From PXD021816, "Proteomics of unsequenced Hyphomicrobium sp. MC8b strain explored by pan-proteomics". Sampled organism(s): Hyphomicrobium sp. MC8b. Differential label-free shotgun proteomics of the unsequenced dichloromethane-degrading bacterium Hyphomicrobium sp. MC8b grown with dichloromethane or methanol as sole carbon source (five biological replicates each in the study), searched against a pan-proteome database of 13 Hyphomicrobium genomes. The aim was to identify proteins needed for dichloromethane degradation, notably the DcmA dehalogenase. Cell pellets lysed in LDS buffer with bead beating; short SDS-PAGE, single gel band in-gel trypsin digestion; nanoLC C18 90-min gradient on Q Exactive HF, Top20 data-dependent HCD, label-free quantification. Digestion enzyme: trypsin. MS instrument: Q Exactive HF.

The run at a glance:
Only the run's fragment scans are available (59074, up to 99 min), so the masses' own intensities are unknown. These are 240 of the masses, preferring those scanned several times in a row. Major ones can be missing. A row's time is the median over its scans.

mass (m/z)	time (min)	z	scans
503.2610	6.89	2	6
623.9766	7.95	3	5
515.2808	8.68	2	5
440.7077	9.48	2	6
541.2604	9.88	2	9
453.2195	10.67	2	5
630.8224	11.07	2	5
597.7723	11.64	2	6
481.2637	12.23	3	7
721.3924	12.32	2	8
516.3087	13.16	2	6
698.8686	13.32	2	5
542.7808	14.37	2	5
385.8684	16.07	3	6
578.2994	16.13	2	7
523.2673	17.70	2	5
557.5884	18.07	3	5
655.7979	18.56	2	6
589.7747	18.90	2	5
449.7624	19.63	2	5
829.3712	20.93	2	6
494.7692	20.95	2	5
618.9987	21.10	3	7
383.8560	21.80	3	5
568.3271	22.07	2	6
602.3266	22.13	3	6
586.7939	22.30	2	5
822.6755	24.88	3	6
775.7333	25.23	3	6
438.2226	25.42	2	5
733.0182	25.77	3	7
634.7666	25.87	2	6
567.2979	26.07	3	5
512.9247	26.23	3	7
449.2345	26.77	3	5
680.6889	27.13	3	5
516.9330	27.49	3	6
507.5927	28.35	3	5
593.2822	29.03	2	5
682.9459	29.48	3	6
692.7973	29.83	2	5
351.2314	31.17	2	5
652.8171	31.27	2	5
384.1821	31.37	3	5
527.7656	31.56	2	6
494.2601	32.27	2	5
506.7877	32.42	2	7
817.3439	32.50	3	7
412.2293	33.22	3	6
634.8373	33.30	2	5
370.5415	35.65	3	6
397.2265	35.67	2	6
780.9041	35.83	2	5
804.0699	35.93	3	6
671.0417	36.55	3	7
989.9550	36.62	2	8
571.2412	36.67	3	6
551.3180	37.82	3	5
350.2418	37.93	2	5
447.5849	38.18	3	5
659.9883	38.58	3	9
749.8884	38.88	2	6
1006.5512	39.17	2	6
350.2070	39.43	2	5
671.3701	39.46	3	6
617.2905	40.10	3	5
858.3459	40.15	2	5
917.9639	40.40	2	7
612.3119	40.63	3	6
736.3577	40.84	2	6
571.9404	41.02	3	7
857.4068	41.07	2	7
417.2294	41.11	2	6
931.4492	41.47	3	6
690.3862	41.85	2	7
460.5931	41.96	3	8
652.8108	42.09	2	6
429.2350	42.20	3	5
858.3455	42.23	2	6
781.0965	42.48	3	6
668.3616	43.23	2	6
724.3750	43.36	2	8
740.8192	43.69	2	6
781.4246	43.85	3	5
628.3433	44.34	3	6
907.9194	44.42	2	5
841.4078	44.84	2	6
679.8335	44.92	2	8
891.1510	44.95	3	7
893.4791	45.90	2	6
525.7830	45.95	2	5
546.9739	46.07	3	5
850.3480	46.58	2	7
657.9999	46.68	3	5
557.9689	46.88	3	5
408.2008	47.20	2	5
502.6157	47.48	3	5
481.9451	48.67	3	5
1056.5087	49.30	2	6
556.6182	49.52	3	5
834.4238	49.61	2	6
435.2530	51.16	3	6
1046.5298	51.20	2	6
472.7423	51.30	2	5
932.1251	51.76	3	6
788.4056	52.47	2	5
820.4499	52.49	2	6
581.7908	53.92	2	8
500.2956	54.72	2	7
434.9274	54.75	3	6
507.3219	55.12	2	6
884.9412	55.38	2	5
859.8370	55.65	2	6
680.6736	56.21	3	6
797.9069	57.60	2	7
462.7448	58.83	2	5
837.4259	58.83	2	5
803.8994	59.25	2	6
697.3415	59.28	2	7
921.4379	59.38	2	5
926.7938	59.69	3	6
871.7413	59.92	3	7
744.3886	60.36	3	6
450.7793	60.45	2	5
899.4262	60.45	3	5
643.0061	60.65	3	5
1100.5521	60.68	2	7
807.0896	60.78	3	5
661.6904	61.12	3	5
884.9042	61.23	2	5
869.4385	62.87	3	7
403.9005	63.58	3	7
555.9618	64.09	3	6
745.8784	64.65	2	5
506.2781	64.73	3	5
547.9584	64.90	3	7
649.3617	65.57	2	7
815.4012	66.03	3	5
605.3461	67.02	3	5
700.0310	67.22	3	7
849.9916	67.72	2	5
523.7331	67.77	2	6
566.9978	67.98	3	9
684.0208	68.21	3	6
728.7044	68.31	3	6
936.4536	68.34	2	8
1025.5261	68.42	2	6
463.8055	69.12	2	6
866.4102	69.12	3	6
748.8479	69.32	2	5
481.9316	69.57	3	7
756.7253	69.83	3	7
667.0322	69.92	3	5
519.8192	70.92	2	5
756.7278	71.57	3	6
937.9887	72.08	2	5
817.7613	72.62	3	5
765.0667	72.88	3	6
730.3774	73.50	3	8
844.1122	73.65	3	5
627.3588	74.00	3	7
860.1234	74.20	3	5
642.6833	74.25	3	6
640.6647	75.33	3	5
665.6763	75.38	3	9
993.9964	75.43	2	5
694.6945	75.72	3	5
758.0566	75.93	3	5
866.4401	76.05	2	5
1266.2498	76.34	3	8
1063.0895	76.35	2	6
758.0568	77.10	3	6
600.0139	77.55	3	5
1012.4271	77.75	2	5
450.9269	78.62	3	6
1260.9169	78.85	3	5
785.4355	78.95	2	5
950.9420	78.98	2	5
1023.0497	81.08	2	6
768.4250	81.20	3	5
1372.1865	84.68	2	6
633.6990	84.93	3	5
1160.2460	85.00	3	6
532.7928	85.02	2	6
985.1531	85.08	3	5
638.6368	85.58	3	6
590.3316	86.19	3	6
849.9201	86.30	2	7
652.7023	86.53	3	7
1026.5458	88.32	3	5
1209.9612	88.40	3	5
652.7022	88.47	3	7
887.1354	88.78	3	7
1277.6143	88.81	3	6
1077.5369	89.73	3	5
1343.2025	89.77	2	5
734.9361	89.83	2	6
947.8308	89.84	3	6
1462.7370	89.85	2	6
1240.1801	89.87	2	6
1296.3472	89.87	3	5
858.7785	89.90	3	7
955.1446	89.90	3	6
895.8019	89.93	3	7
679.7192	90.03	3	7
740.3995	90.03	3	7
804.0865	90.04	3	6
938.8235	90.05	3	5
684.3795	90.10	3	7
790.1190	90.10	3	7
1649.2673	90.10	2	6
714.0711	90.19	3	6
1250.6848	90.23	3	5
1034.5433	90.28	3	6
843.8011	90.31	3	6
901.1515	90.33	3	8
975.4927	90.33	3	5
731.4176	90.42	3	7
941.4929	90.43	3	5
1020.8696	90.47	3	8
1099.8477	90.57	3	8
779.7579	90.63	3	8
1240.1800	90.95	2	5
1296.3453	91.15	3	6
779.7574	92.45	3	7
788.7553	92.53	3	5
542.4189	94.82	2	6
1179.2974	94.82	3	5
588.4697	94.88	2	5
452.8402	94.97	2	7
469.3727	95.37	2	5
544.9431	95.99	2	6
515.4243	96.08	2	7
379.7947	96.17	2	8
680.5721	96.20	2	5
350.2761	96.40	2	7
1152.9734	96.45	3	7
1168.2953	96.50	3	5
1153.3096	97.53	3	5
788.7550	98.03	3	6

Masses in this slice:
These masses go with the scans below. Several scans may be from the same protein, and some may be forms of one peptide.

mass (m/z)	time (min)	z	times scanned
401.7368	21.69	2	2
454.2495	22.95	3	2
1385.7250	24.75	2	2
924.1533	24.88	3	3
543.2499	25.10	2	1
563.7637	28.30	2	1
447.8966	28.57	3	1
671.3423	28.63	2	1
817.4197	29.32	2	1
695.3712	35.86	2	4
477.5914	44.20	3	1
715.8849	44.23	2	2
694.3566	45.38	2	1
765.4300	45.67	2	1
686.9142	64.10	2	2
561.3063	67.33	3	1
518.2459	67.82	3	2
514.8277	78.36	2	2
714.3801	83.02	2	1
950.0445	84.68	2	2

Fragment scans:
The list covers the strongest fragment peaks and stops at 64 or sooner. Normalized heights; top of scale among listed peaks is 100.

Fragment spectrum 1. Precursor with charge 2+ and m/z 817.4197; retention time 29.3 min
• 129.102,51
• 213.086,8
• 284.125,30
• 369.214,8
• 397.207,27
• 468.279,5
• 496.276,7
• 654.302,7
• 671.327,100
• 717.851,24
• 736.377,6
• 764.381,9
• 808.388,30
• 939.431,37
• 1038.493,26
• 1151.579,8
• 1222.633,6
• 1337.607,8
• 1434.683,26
Peaks accounted for: 671.327: y6; 808.388: y7; 939.431: y8; 1038.493: y9; 1151.579: y10; 1434.683: y13; 717.851: y13++; 654.302: y6-NH3; 213.086: int PD; 284.125: int PDA; 397.207: int PDAL; 496.276: int PDALV
Peptide matches:
#1 AKPDALVMHPGPMNR | 0.98
Protein: Aspartate carbamoyltransferase (pyrB, N0BDX5, Hyphomicrobium denitrificans)

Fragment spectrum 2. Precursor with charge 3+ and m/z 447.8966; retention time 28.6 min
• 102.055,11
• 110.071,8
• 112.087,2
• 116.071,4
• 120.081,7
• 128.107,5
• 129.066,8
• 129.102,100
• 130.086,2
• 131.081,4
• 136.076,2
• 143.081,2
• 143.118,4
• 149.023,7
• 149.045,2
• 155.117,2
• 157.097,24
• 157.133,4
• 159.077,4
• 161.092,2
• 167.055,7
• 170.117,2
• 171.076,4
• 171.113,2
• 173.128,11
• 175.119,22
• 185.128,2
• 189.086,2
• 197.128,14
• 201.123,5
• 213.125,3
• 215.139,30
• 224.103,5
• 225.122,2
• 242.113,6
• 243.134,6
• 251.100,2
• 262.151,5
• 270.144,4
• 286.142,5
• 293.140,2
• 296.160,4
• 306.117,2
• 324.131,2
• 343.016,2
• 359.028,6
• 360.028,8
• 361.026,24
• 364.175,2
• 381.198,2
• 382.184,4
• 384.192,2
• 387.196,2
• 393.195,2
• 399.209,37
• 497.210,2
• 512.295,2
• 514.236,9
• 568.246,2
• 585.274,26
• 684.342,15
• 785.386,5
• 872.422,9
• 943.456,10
Peaks accounted for: 175.119: y1; 262.151: y2; 399.209: y3; 514.236: y4; 585.274: y5; 293.140: y5++; 684.342: y6; 785.386: y7; 393.195: y7++; 872.422: y8; 157.097: b2; 286.142: b3; 381.198: y3-H2O; 382.184: y3-NH3; 497.210: y4-NH3; 568.246: y5-NH3; 384.192: y7-H2O++; 129.102: a2; 131.081: int AS-CO; 143.118: int VA-CO; 157.133: int IA-CO; 159.077: int AS; 161.092: int ST-CO; 171.076: int ST-H2O; 171.113: int VA; 173.128: int TV-CO; 185.128: int IA; 189.086: int ST; 201.123: int TV; 215.139: int EI-CO; 225.122: int EI-H2O; 243.134: int EI; 324.131: int ADH; 102.055: imm. E; 110.071: imm. H; 112.087: imm. R-NH3
Peptide matches:
#1 GVEIASTVADHSR | 0.99
Protein: Aspartate carbamoyltransferase (pyrB, N0BDX5, Hyphomicrobium denitrificans)

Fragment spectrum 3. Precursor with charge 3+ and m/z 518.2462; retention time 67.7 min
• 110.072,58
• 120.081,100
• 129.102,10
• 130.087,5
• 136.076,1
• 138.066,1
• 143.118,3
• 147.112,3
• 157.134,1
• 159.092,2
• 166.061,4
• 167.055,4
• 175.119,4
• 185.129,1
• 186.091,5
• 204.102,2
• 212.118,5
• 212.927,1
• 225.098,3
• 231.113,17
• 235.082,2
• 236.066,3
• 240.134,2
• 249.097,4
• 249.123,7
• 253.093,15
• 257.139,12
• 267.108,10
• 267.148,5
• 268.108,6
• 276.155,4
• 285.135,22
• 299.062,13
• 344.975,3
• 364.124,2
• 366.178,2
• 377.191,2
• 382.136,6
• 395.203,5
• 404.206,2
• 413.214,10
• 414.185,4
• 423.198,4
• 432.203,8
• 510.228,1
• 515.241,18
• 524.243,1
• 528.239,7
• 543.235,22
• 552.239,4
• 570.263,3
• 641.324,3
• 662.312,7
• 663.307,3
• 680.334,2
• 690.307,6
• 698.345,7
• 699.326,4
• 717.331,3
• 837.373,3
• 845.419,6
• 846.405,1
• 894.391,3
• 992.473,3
Peaks accounted for: 147.112: y1; 276.155: y2; 413.214: y3; 528.239: y4; 641.324: y5; 698.345: y6; 845.419: y7; 992.473: y8; 129.102: y1-H2O; 130.087: y1-NH3; 395.203: y3-H2O; 510.228: y4-H2O; 680.334: y6-H2O; 543.235: b4-H2O; 690.307: b5-H2O; 837.373: b6-H2O; 894.391: b7-H2O; 249.123: a2; 225.098: int DH-CO; 249.097: int HE-H2O; 253.093: int DH; 257.139: int FH-CO; 267.108: int HE; 285.135: int FH; 364.124: int DHE-H2O; 366.178: int LDH; 382.136: int DHE; 423.198: int GLDH; 432.203: int FFH; 110.072: imm. H; 120.081: imm. F
Peptide matches:
#1 EFFHFFGLDHEK | 0.99
Protein: Aspartate carbamoyltransferase (pyrB, N0BDX5, Hyphomicrobium denitrificans)

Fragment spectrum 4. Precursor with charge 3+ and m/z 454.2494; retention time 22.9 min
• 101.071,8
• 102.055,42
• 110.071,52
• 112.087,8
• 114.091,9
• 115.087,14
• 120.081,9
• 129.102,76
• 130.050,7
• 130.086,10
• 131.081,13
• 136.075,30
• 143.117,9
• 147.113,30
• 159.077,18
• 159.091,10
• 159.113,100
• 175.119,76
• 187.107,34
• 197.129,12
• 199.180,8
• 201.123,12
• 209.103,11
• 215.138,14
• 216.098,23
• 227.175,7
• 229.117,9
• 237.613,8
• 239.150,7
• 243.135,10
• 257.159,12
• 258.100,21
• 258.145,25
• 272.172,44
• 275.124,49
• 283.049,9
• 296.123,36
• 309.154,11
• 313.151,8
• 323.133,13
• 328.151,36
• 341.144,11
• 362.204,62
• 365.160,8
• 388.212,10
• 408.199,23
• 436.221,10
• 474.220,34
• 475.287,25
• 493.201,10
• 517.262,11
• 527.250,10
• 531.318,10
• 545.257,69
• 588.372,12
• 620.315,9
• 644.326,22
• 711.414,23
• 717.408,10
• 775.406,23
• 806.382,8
Peaks accounted for: 147.113: y1; 362.204: y3; 475.287: y4; 588.372: y5; 717.408: y6; 275.124: b2; 209.103: b4++; 474.220: b5; 237.613: b5++; 545.257: b6; 644.326: b7; 129.102: y1-H2O; 130.086: y1-NH3; 257.159: y2-H2O; 258.145: y2-NH3; 328.151: b3-H2O; 527.250: b6-H2O; 517.262: a6; 101.071: imm. Q; 102.055: imm. E; 110.071: imm. H
Peptide matches:
#1 HHAAGAVELLSQK | 0.99
Protein: Aspartate carbamoyltransferase (pyrB, N0BDX5, Hyphomicrobium denitrificans)

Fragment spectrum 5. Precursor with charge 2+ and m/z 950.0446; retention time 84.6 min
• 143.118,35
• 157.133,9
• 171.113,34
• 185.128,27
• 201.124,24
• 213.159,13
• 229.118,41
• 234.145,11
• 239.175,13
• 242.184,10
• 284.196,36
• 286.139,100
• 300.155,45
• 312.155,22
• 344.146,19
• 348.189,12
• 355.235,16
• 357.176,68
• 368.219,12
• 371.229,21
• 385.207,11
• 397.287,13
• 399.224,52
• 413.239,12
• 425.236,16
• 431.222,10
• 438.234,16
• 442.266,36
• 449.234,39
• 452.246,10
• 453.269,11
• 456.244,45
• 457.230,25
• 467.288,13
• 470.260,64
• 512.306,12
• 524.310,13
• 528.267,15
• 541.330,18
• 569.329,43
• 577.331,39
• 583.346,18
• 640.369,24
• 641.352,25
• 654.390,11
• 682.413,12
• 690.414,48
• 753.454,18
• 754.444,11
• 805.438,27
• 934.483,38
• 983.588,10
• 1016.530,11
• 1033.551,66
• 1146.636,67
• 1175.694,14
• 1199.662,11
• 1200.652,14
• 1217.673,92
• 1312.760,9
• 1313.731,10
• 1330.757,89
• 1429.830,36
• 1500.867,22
Peaks accounted for: none made
Peptide matches: no peptide assigned

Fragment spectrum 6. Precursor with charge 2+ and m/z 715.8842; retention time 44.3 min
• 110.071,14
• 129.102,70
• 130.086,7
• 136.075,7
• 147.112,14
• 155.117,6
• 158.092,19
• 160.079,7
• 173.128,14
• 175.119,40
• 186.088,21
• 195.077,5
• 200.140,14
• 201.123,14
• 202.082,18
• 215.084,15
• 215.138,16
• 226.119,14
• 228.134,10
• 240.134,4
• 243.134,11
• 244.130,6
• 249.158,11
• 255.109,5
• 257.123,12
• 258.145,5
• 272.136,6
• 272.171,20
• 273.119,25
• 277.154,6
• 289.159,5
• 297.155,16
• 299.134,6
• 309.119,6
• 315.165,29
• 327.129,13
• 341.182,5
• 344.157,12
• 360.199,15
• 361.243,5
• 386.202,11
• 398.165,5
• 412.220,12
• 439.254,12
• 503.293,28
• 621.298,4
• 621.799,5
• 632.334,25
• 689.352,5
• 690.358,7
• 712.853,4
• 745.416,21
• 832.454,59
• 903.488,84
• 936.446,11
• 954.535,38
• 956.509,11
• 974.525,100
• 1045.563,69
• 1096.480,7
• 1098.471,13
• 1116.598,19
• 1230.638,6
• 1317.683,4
Peaks accounted for: 175.119: y1; 289.159: y2; 503.293: y4; 632.334: y5; 745.416: y6; 832.454: y7; 903.488: y8; 974.525: y9; 1045.563: y10; 1116.598: y11; 1230.638: y12; 1317.683: y13; 201.123: b2; 315.165: b3; 386.202: b4; 158.092: y1-NH3; 272.136: y2-NH3; 956.509: y9-H2O; 297.155: b3-H2O; 173.128: a2; 186.088: int NA; 200.140: int IN-CO; 202.082: int SN; 215.138: int TI; 228.134: int IN; 243.134: int IE; 255.109: int SNA-H2O; 257.123: int NAA; 273.119: int SNA; 344.157: int SNAA
Peptide matches:
#1 ISNAAAASIETINR | 0.99
Protein: Protein translocase subunit SecD (secD, A0A1I7NEF8, Hyphomicrobium facile)

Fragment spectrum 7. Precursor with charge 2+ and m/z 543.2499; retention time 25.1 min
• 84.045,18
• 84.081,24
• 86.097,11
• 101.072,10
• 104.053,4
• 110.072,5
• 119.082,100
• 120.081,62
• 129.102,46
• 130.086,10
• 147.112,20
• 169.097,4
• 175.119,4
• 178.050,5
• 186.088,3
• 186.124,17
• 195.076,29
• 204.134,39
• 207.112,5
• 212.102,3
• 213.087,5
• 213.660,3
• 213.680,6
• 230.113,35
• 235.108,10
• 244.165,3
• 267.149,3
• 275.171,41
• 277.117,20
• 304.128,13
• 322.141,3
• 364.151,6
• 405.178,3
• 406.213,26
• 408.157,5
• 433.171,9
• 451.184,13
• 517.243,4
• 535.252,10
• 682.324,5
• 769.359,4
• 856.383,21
Peaks accounted for: 147.112: y1; 204.134: y2; 275.171: y3; 856.383: y8; 230.113: b2; 535.252: b5; 129.102: y1-H2O; 130.086: y1-NH3; 186.124: y2-H2O; 405.178: y4-NH3; 212.102: b2-H2O; 213.087: b2-NH3; 517.243: b5-H2O; 364.151: int SFE; 84.045: imm. E-H2O; 84.081: imm. K-NH3; 101.072: imm. Q; 104.053: imm. M; 120.081: imm. F
Peptide matches:
#1 TQASFEM[+15.9949]AGK | 0.70
Protein: Aspartate carbamoyltransferase (pyrB, N0BDX5, Hyphomicrobium denitrificans), if the peptide is right

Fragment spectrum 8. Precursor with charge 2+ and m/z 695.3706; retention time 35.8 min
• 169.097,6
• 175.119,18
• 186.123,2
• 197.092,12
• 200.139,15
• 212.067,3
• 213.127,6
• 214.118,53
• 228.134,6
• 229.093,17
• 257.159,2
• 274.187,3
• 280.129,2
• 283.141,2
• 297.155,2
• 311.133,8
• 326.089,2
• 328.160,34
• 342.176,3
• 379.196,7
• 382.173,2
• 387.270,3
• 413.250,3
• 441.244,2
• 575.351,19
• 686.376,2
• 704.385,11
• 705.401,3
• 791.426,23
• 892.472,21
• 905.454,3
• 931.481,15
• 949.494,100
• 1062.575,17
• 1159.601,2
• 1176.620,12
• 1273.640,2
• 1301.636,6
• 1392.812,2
Peaks accounted for: 175.119: y1; 274.187: y2; 387.270: y3; 575.351: y5; 704.385: y6; 791.426: y7; 892.472: y8; 949.494: y9; 1062.575: y10; 1176.620: y11; 214.118: b2; 328.160: b3; 441.244: b4; 257.159: y2-NH3; 931.481: y9-H2O; 1159.601: y11-NH3; 1273.640: y12-NH3; 197.092: b2-NH3; 311.133: b3-NH3; 186.123: a2; 413.250: a4; 200.139: int NL-CO; 228.134: int NL; 229.093: int NN; 342.176: int NNL
Peptide matches:
#1 VNNLGTSESTIVR | 0.99
Protein: Protein translocase subunit SecD (secD, A0A1I7NEF8, Hyphomicrobium facile)

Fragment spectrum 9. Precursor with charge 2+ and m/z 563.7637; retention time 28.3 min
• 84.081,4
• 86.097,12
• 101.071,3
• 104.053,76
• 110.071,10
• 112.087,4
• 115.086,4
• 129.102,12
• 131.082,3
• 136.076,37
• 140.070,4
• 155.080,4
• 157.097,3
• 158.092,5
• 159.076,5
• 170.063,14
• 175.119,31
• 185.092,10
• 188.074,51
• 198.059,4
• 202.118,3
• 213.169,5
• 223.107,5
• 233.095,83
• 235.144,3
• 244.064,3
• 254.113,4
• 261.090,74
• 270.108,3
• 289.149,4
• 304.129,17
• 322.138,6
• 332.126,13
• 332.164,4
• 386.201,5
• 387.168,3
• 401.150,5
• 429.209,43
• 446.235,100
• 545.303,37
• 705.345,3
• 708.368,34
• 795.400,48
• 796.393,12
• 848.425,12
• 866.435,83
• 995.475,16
Peaks accounted for: none made
Peptide matches: no peptide assigned

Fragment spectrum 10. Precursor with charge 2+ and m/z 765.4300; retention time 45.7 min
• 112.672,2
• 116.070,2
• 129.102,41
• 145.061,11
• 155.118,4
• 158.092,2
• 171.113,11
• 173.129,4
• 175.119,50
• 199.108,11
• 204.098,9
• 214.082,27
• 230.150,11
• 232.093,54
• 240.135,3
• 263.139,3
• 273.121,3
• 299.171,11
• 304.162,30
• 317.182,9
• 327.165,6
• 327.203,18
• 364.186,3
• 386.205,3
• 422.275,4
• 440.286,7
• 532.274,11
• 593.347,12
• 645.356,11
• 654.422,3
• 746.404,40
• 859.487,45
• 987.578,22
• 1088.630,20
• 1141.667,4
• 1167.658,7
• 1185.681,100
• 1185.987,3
Peaks accounted for: 175.119: y1; 304.162: y2; 532.274: y4; 645.356: y5; 746.404: y6; 859.487: y7; 987.578: y8; 1088.630: y9; 1185.681: y10; 593.347: y10++; 145.061: b2; 232.093: b3; 158.092: y1-NH3; 214.082: b3-H2O; 327.165: b4-H2O; 204.098: a3; 171.113: int PT-CO; 199.108: int PT; 230.150: int TK; 327.203: int PTK; 440.286: int LPTK; 654.422: int PTKLTI
Peptide matches:
#1 SGSLPTKLTIVEER | 0.99
Protein: a variant or close relative of Protein translocase subunit SecD (secD, A0A1I7NEF8, Hyphomicrobium facile)

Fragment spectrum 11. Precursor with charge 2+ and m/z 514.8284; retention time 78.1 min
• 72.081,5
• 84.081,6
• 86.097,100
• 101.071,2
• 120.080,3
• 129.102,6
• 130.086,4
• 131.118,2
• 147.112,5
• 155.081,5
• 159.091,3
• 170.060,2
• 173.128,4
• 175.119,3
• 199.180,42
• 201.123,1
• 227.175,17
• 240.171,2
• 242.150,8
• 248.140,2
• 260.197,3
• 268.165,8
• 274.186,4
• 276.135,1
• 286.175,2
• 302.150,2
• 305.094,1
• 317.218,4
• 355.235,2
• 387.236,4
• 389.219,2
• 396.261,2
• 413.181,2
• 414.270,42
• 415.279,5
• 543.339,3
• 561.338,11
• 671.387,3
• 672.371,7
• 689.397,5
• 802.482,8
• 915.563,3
Peaks accounted for: 147.112: y1; 260.197: y2; 317.218: y3; 414.270: y4; 561.338: y5; 689.397: y6; 802.482: y7; 915.563: y8; 227.175: b2; 129.102: y1-H2O; 130.086: y1-NH3; 396.261: y4-H2O; 672.371: y6-NH3; 199.180: a2; 155.081: int PG; 242.150: int IQ; 248.140: int QF-CO; 268.165: int PGL; 276.135: int QF; 302.150: int FPG; 355.235: int LIQ; 389.219: int IQF; 84.081: imm. K-NH3; 86.097: imm. L/I; 101.071: imm. Q; 120.080: imm. F
Peptide matches:
#1 ILIQFPGLK | 0.99
Protein: a variant or close relative of Protein translocase subunit SecD (secD, A0A1I7NEF8, Hyphomicrobium facile)

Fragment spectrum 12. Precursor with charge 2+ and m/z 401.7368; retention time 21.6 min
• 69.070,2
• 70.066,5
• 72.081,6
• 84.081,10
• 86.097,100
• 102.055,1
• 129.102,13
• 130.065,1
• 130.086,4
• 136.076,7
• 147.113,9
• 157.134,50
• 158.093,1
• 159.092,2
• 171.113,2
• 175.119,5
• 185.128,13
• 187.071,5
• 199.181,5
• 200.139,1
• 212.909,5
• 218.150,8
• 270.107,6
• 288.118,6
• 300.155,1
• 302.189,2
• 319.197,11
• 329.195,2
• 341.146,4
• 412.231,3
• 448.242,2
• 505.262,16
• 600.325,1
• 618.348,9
Peaks accounted for: 147.113: y1; 218.150: y2; 319.197: y3; 448.242: y4; 505.262: y5; 618.348: y6; 185.128: b2; 129.102: y1-H2O; 130.086: y1-NH3; 200.139: y2-H2O; 157.134: a2; 171.113: int IG; 187.071: int GE; 270.107: int GET-H2O; 288.118: int GET; 300.155: int IGE; 84.081: imm. K-NH3; 86.097: imm. L/I; 102.055: imm. E
Peptide matches:
#1 ALIGETAK | 0.99
Protein: Protein translocase subunit SecD (secD, A0A1I7NEF8, Hyphomicrobium facile)

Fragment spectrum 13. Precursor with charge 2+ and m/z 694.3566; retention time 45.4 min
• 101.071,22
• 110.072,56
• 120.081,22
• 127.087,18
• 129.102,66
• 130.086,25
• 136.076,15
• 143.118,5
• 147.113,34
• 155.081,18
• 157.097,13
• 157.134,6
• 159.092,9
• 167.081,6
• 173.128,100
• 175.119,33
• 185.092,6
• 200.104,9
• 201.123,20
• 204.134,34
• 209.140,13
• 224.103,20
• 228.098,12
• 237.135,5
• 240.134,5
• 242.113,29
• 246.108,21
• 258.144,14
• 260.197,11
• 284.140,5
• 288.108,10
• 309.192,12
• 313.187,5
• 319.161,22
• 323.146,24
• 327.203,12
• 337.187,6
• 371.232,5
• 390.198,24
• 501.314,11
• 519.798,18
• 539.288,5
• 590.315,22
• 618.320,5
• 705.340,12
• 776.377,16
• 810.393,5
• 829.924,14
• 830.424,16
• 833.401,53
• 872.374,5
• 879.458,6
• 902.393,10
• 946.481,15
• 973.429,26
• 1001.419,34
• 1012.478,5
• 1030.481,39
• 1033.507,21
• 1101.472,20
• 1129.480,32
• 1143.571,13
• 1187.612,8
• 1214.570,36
Peaks accounted for: 147.113: y1; 204.134: y2; 319.161: y3; 390.198: y4; 590.315: y6; 705.340: y7; 776.377: y8; 833.401: y9; 946.481: y10; 1033.507: y11; 201.123: b2; 258.144: b3; 129.102: y1-H2O; 130.086: y1-NH3; 240.134: b3-H2O; 337.187: b4-H2O; 173.128: a2; 224.103: int GPS-H2O; 242.113: int GPS
Peptide matches:
#1 TVGPSLGADSIADGK | 0.99
Protein: Protein translocase subunit SecD (secD, A0A1I7NEF8, Hyphomicrobium facile)

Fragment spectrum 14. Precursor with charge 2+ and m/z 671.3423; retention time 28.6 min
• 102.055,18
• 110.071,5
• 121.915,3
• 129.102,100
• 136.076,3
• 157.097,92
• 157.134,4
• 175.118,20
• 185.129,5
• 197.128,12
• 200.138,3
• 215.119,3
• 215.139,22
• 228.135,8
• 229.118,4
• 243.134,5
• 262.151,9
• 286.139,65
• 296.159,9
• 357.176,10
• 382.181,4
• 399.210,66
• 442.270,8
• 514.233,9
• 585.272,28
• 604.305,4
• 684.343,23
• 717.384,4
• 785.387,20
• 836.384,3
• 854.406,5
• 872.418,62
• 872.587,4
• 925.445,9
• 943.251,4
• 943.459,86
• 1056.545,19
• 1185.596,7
The same neutral mass as scan 2, at another charge and at about the same time. Recurring here: that scan's y1, y2, y3, y4, y5, y6, y7 and y8.
Peaks accounted for: 175.118: y1; 262.151: y2; 399.210: y3; 514.233: y4; 585.272: y5; 684.343: y6; 785.387: y7; 872.418: y8; 1056.545: y10; 1185.596: y11; 157.097: b2; 286.139: b3; 943.459: b10; 382.181: y3-NH3; 854.406: y8-H2O; 129.102: a2; 157.134: int IA-CO; 185.129: int IA; 215.139: int EI-CO; 229.118: int VE; 243.134: int EI; 102.055: imm. E; 110.071: imm. H
Peptide matches:
#1 GVEIASTVADHSR | 0.99
Protein: Aspartate carbamoyltransferase (pyrB, N0BDX5, Hyphomicrobium denitrificans)

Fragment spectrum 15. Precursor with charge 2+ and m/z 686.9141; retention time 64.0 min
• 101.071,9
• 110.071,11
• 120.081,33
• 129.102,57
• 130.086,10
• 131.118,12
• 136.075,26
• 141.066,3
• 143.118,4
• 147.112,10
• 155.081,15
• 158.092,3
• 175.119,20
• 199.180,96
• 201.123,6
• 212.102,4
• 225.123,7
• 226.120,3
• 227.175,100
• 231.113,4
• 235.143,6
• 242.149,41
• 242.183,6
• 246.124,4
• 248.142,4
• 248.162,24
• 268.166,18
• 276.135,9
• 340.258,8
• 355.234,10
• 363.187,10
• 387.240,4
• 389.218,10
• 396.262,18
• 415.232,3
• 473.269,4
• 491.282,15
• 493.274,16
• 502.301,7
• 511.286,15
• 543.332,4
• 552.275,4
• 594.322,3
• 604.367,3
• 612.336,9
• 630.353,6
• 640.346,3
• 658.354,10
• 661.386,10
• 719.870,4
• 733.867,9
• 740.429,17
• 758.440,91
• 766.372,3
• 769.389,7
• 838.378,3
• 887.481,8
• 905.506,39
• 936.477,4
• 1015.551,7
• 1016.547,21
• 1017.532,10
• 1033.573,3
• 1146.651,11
Relative to scan 11, the neutral mass is about 344.17 Da heavier. Shared peaks include scan 11's b2 and y1. Shifted by that mass: scan 11's y2 to 604.367 (y5 here), y3 to 661.386 (y6 here), y4 to 758.440 (y7 here), y5 to 905.506 (y8 here), y6 to 1033.573 (y9 here).
Peaks accounted for: 147.112: y1; 248.162: y2; 363.187: y3; 491.282: y4; 604.367: y5; 661.386: y6; 758.440: y7; 905.506: y8; 1033.573: y9; 1146.651: y10; 227.175: b2; 340.258: b3; 129.102: y1-H2O; 130.086: y1-NH3; 473.269: y4-H2O; 740.429: y7-H2O; 1015.551: y9-H2O; 1016.547: y9-NH3; 199.180: a2; 155.081: int PG; 242.149: int IQ; 268.166: int PGL; 276.135: int QF; 355.234: int LIQ; 389.218: int IQF; 396.262: int PGLK; 415.232: int FPGL; 502.301: int LIQF; 511.286: int PGLKD; 612.336: int PGLKDT; 101.071: imm. Q; 120.081: imm. F
Peptide matches:
#1 ILIQFPGLKDTK | 0.99
Protein: a variant or close relative of Protein translocase subunit SecD (secD, A0A1I7NEF8, Hyphomicrobium facile)

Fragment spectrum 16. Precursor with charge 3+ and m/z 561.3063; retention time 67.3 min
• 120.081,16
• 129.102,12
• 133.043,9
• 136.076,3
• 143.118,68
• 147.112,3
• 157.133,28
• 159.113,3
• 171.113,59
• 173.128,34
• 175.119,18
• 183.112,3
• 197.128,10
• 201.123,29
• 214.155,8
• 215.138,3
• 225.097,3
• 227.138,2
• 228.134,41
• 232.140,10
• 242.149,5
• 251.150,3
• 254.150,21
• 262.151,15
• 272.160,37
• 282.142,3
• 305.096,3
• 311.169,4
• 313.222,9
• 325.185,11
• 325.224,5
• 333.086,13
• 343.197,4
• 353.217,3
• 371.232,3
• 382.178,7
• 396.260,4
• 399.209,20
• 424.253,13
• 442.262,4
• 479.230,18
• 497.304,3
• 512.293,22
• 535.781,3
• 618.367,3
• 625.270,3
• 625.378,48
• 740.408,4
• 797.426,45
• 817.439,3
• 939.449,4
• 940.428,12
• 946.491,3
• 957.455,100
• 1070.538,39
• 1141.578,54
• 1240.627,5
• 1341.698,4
Peaks accounted for: 175.119: y1; 262.151: y2; 399.209: y3; 512.293: y4; 625.378: y5; 740.408: y6; 797.426: y7; 957.455: y8; 479.230: y8++; 1070.538: y9; 1141.578: y10; 1341.698: y12; 171.113: b2; 228.134: b3; 442.262: b5; 382.178: y3-NH3; 939.449: y8-H2O; 940.428: y8-NH3; 424.253: b5-H2O; 143.118: a2; 173.128: int TV-CO; 183.112: int TV-H2O; 197.128: int LT-H2O; 201.123: int TV; 215.138: int LT; 225.097: int HS; 242.149: int AGL; 251.150: int LH; 254.150: int GLT-H2O; 272.160: int GLT; 333.086: int C[+57.0215]GD; 343.197: int AGLT; 133.043: imm. C(cam)
Peptide matches:
#1 VAGLTVAIC[+57.0215]GDILHSR | 0.99
Protein: Aspartate carbamoyltransferase (pyrB, N0BDX5, Hyphomicrobium denitrificans)

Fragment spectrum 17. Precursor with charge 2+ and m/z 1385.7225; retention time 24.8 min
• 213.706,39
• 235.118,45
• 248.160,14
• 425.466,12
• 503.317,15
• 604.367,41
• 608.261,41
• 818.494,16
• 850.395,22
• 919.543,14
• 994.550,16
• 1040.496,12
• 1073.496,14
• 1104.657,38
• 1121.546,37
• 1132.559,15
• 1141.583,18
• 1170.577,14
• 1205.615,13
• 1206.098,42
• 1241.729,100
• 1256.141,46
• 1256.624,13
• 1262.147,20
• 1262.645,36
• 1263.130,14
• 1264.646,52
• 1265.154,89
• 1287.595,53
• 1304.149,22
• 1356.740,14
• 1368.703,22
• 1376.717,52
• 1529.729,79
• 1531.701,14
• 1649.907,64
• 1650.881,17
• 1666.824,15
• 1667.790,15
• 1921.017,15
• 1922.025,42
Peaks accounted for: 248.160: y2; 503.317: y5; 604.367: y6; 818.494: y8; 919.543: y9; 1104.657: y11; 1241.729: y12; 1356.740: y13; 1649.907: y16; 1921.017: y19; 1264.646: y24++; 850.395: b7; 1121.546: b10; 1529.729: b14; 1205.615: b23++; 1262.147: b24++; 1256.141: y24-NH3++; 1304.149: b25-NH3++; 1376.717: parent-H2O++; 235.118: int PH; 608.261: int PHC[+57.0215]NV; 1262.645: b24++ M+1; 1265.154: y24++ M+1
Peptide matches:
#1 NKPHC[+57.0215]NVGTIGHVDHGKTTLTAALTK | 0.90

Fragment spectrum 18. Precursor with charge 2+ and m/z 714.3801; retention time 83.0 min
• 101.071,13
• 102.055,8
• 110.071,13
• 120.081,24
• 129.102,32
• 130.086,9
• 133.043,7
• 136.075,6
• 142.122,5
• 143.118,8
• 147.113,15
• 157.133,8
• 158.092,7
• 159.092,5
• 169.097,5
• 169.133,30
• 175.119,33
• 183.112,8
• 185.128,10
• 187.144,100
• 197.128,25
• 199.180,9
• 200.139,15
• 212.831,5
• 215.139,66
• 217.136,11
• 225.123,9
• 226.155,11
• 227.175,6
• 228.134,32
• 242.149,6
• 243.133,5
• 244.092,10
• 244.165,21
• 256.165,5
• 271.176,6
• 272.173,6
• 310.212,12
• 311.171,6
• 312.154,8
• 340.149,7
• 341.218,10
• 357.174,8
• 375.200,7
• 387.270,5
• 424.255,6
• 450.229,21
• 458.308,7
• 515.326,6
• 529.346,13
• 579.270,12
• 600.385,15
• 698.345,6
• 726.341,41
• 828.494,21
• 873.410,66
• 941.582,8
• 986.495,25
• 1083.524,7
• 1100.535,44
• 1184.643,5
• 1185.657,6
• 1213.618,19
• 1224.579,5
Peaks accounted for: 175.119: y1; 450.229: y4; 579.270: y5; 726.341: y6; 873.410: y7; 986.495: y8; 1100.535: y9; 1213.618: y10; 215.139: b2; 158.092: y1-NH3; 197.128: b2-H2O; 310.212: b3-H2O; 424.255: b4-H2O; 187.144: a2; 199.180: int II-CO; 200.139: int IN-CO; 227.175: int II; 228.134: int IN; 341.218: int IIN; 375.200: int NLF; 102.055: imm. E; 120.081: imm. F
Peptide matches:
#1 TIINLFFESSTR | 0.50
#2 TLINLFFESSTR | 0.50
I/L variants: identical fragment masses.
Protein: Aspartate carbamoyltransferase (pyrB, N0BDX5, Hyphomicrobium denitrificans)

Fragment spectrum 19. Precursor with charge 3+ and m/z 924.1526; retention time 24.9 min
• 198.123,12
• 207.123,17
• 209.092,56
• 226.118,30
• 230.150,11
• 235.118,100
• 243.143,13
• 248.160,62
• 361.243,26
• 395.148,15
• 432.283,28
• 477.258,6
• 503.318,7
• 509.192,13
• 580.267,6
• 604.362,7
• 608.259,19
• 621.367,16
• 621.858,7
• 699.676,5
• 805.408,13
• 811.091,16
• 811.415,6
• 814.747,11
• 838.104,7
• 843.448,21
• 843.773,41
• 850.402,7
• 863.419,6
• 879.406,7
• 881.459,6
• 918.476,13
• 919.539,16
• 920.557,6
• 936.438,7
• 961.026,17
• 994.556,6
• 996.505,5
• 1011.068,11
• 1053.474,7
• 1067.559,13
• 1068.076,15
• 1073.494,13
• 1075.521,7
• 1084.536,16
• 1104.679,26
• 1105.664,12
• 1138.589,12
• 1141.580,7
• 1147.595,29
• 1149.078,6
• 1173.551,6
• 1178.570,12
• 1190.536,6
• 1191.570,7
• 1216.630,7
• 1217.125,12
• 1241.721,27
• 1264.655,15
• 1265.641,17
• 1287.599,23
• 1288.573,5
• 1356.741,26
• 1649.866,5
Same neutral mass as scan 17, in a different charge state and at about the same time. Shared peaks include that scan's y2, y5, y6, y9, y11, y12, y13 and y24++.
Peaks accounted for: 248.160: y2; 361.243: y3; 432.283: y4; 503.318: y5; 604.362: y6; 919.539: y9; 1104.679: y11; 1241.721: y12; 621.367: y12++; 1356.741: y13; 1649.866: y16; 961.026: y19++; 1147.595: y22++; 811.091: y23+++; 1264.655: y24++; 243.143: b2; 477.258: b4; 850.402: b7; 1178.570: b11; 230.150: y2-H2O; 1138.589: y22-H2O++; 226.118: b2-NH3; 1075.521: b20-NH3++; 918.476: parent-NH3+++; 207.123: int PH-CO; 235.118: int PH; 395.148: int PHC[+57.0215]; 509.192: int PHC[+57.0215]N; 608.259: int PHC[+57.0215]NV
Peptide matches:
#1 NKPHC[+57.0215]NVGTIGHVDHGKTTLTAALTK | 0.99

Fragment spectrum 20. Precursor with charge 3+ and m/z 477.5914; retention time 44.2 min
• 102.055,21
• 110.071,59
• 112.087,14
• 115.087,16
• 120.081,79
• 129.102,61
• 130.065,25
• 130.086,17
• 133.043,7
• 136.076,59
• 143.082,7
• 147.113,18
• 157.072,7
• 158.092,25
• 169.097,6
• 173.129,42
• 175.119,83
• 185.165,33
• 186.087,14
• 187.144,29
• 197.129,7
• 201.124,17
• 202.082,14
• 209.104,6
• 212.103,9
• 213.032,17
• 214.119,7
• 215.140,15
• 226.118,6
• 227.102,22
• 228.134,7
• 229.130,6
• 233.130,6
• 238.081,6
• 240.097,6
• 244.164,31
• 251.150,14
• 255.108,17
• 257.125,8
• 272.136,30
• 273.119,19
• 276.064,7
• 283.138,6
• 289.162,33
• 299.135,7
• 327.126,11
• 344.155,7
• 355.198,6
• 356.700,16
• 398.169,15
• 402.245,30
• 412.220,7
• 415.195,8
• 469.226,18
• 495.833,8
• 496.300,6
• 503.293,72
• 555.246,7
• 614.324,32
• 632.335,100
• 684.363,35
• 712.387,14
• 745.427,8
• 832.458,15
The same neutral mass as scan 6, at another charge and at about the same time. The peaks in common include scan 6's b2, y1, y2, y4, y5, y6 and y7.
Peaks accounted for: 175.119: y1; 289.162: y2; 402.245: y3; 503.293: y4; 632.335: y5; 745.427: y6; 832.458: y7; 201.124: b2; 158.092: y1-NH3; 272.136: y2-NH3; 614.324: y5-H2O; 173.129: a2; 214.119: int AAA; 255.108: int SNA-H2O; 257.125: int NAA; 273.119: int SNA; 344.155: int SNAA; 102.055: imm. E; 112.087: imm. R-NH3
Peptide matches:
#1 ISNAAAASIETINR | 0.90
#2 IANAASASIETINR | 0.05
The fragments do not clearly separate these candidates.
Protein: Protein translocase subunit SecD (secD, A0A1I7NEF8, Hyphomicrobium facile)

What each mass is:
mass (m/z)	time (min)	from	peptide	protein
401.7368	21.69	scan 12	ALIGETAK	secD
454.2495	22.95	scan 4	HHAAGAVELLSQK	pyrB
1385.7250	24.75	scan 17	NKPHC[+57.0215]NVGTIGHVDHGKTTLTAALTK	-
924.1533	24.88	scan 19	NKPHC[+57.0215]NVGTIGHVDHGKTTLTAALTK	-
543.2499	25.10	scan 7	TQASFEM[+15.9949]AGK (uncertain)	pyrB, if the peptide is right
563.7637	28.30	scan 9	not assigned	-
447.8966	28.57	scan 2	GVEIASTVADHSR	pyrB
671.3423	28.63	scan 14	GVEIASTVADHSR	pyrB
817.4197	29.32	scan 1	AKPDALVMHPGPMNR	pyrB
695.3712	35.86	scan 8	VNNLGTSESTIVR	secD
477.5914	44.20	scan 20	ISNAAAASIETINR	secD
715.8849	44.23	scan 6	ISNAAAASIETINR	secD
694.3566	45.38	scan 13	TVGPSLGADSIADGK	secD
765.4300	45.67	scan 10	SGSLPTKLTIVEER	a variant or close relative of secD
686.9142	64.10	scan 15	ILIQFPGLKDTK	a variant or close relative of secD
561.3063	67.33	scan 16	VAGLTVAIC[+57.0215]GDILHSR	pyrB
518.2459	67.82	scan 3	EFFHFFGLDHEK	pyrB
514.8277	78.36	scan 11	ILIQFPGLK	a variant or close relative of secD
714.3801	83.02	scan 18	TIINLFFESSTR (I or L uncertain)	pyrB
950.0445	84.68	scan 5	not assigned	-

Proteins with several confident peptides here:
- Scans 1, 2, 3, 4, 14, 16 and 18: 6 peptides of Aspartate carbamoyltransferase (pyrB, N0BDX5, Hyphomicrobium denitrificans). These scans cover residues 57-68, 119-131, 164-179, 249-260 and 264-291 of its 323 residues. Scan 7 may belong here too.
- Scans 6, 8, 10, 11, 12, 13, 15 and 20: 7 peptides of Protein translocase subunit SecD (secD, A0A1I7NEF8, Hyphomicrobium facile) or of its close relatives.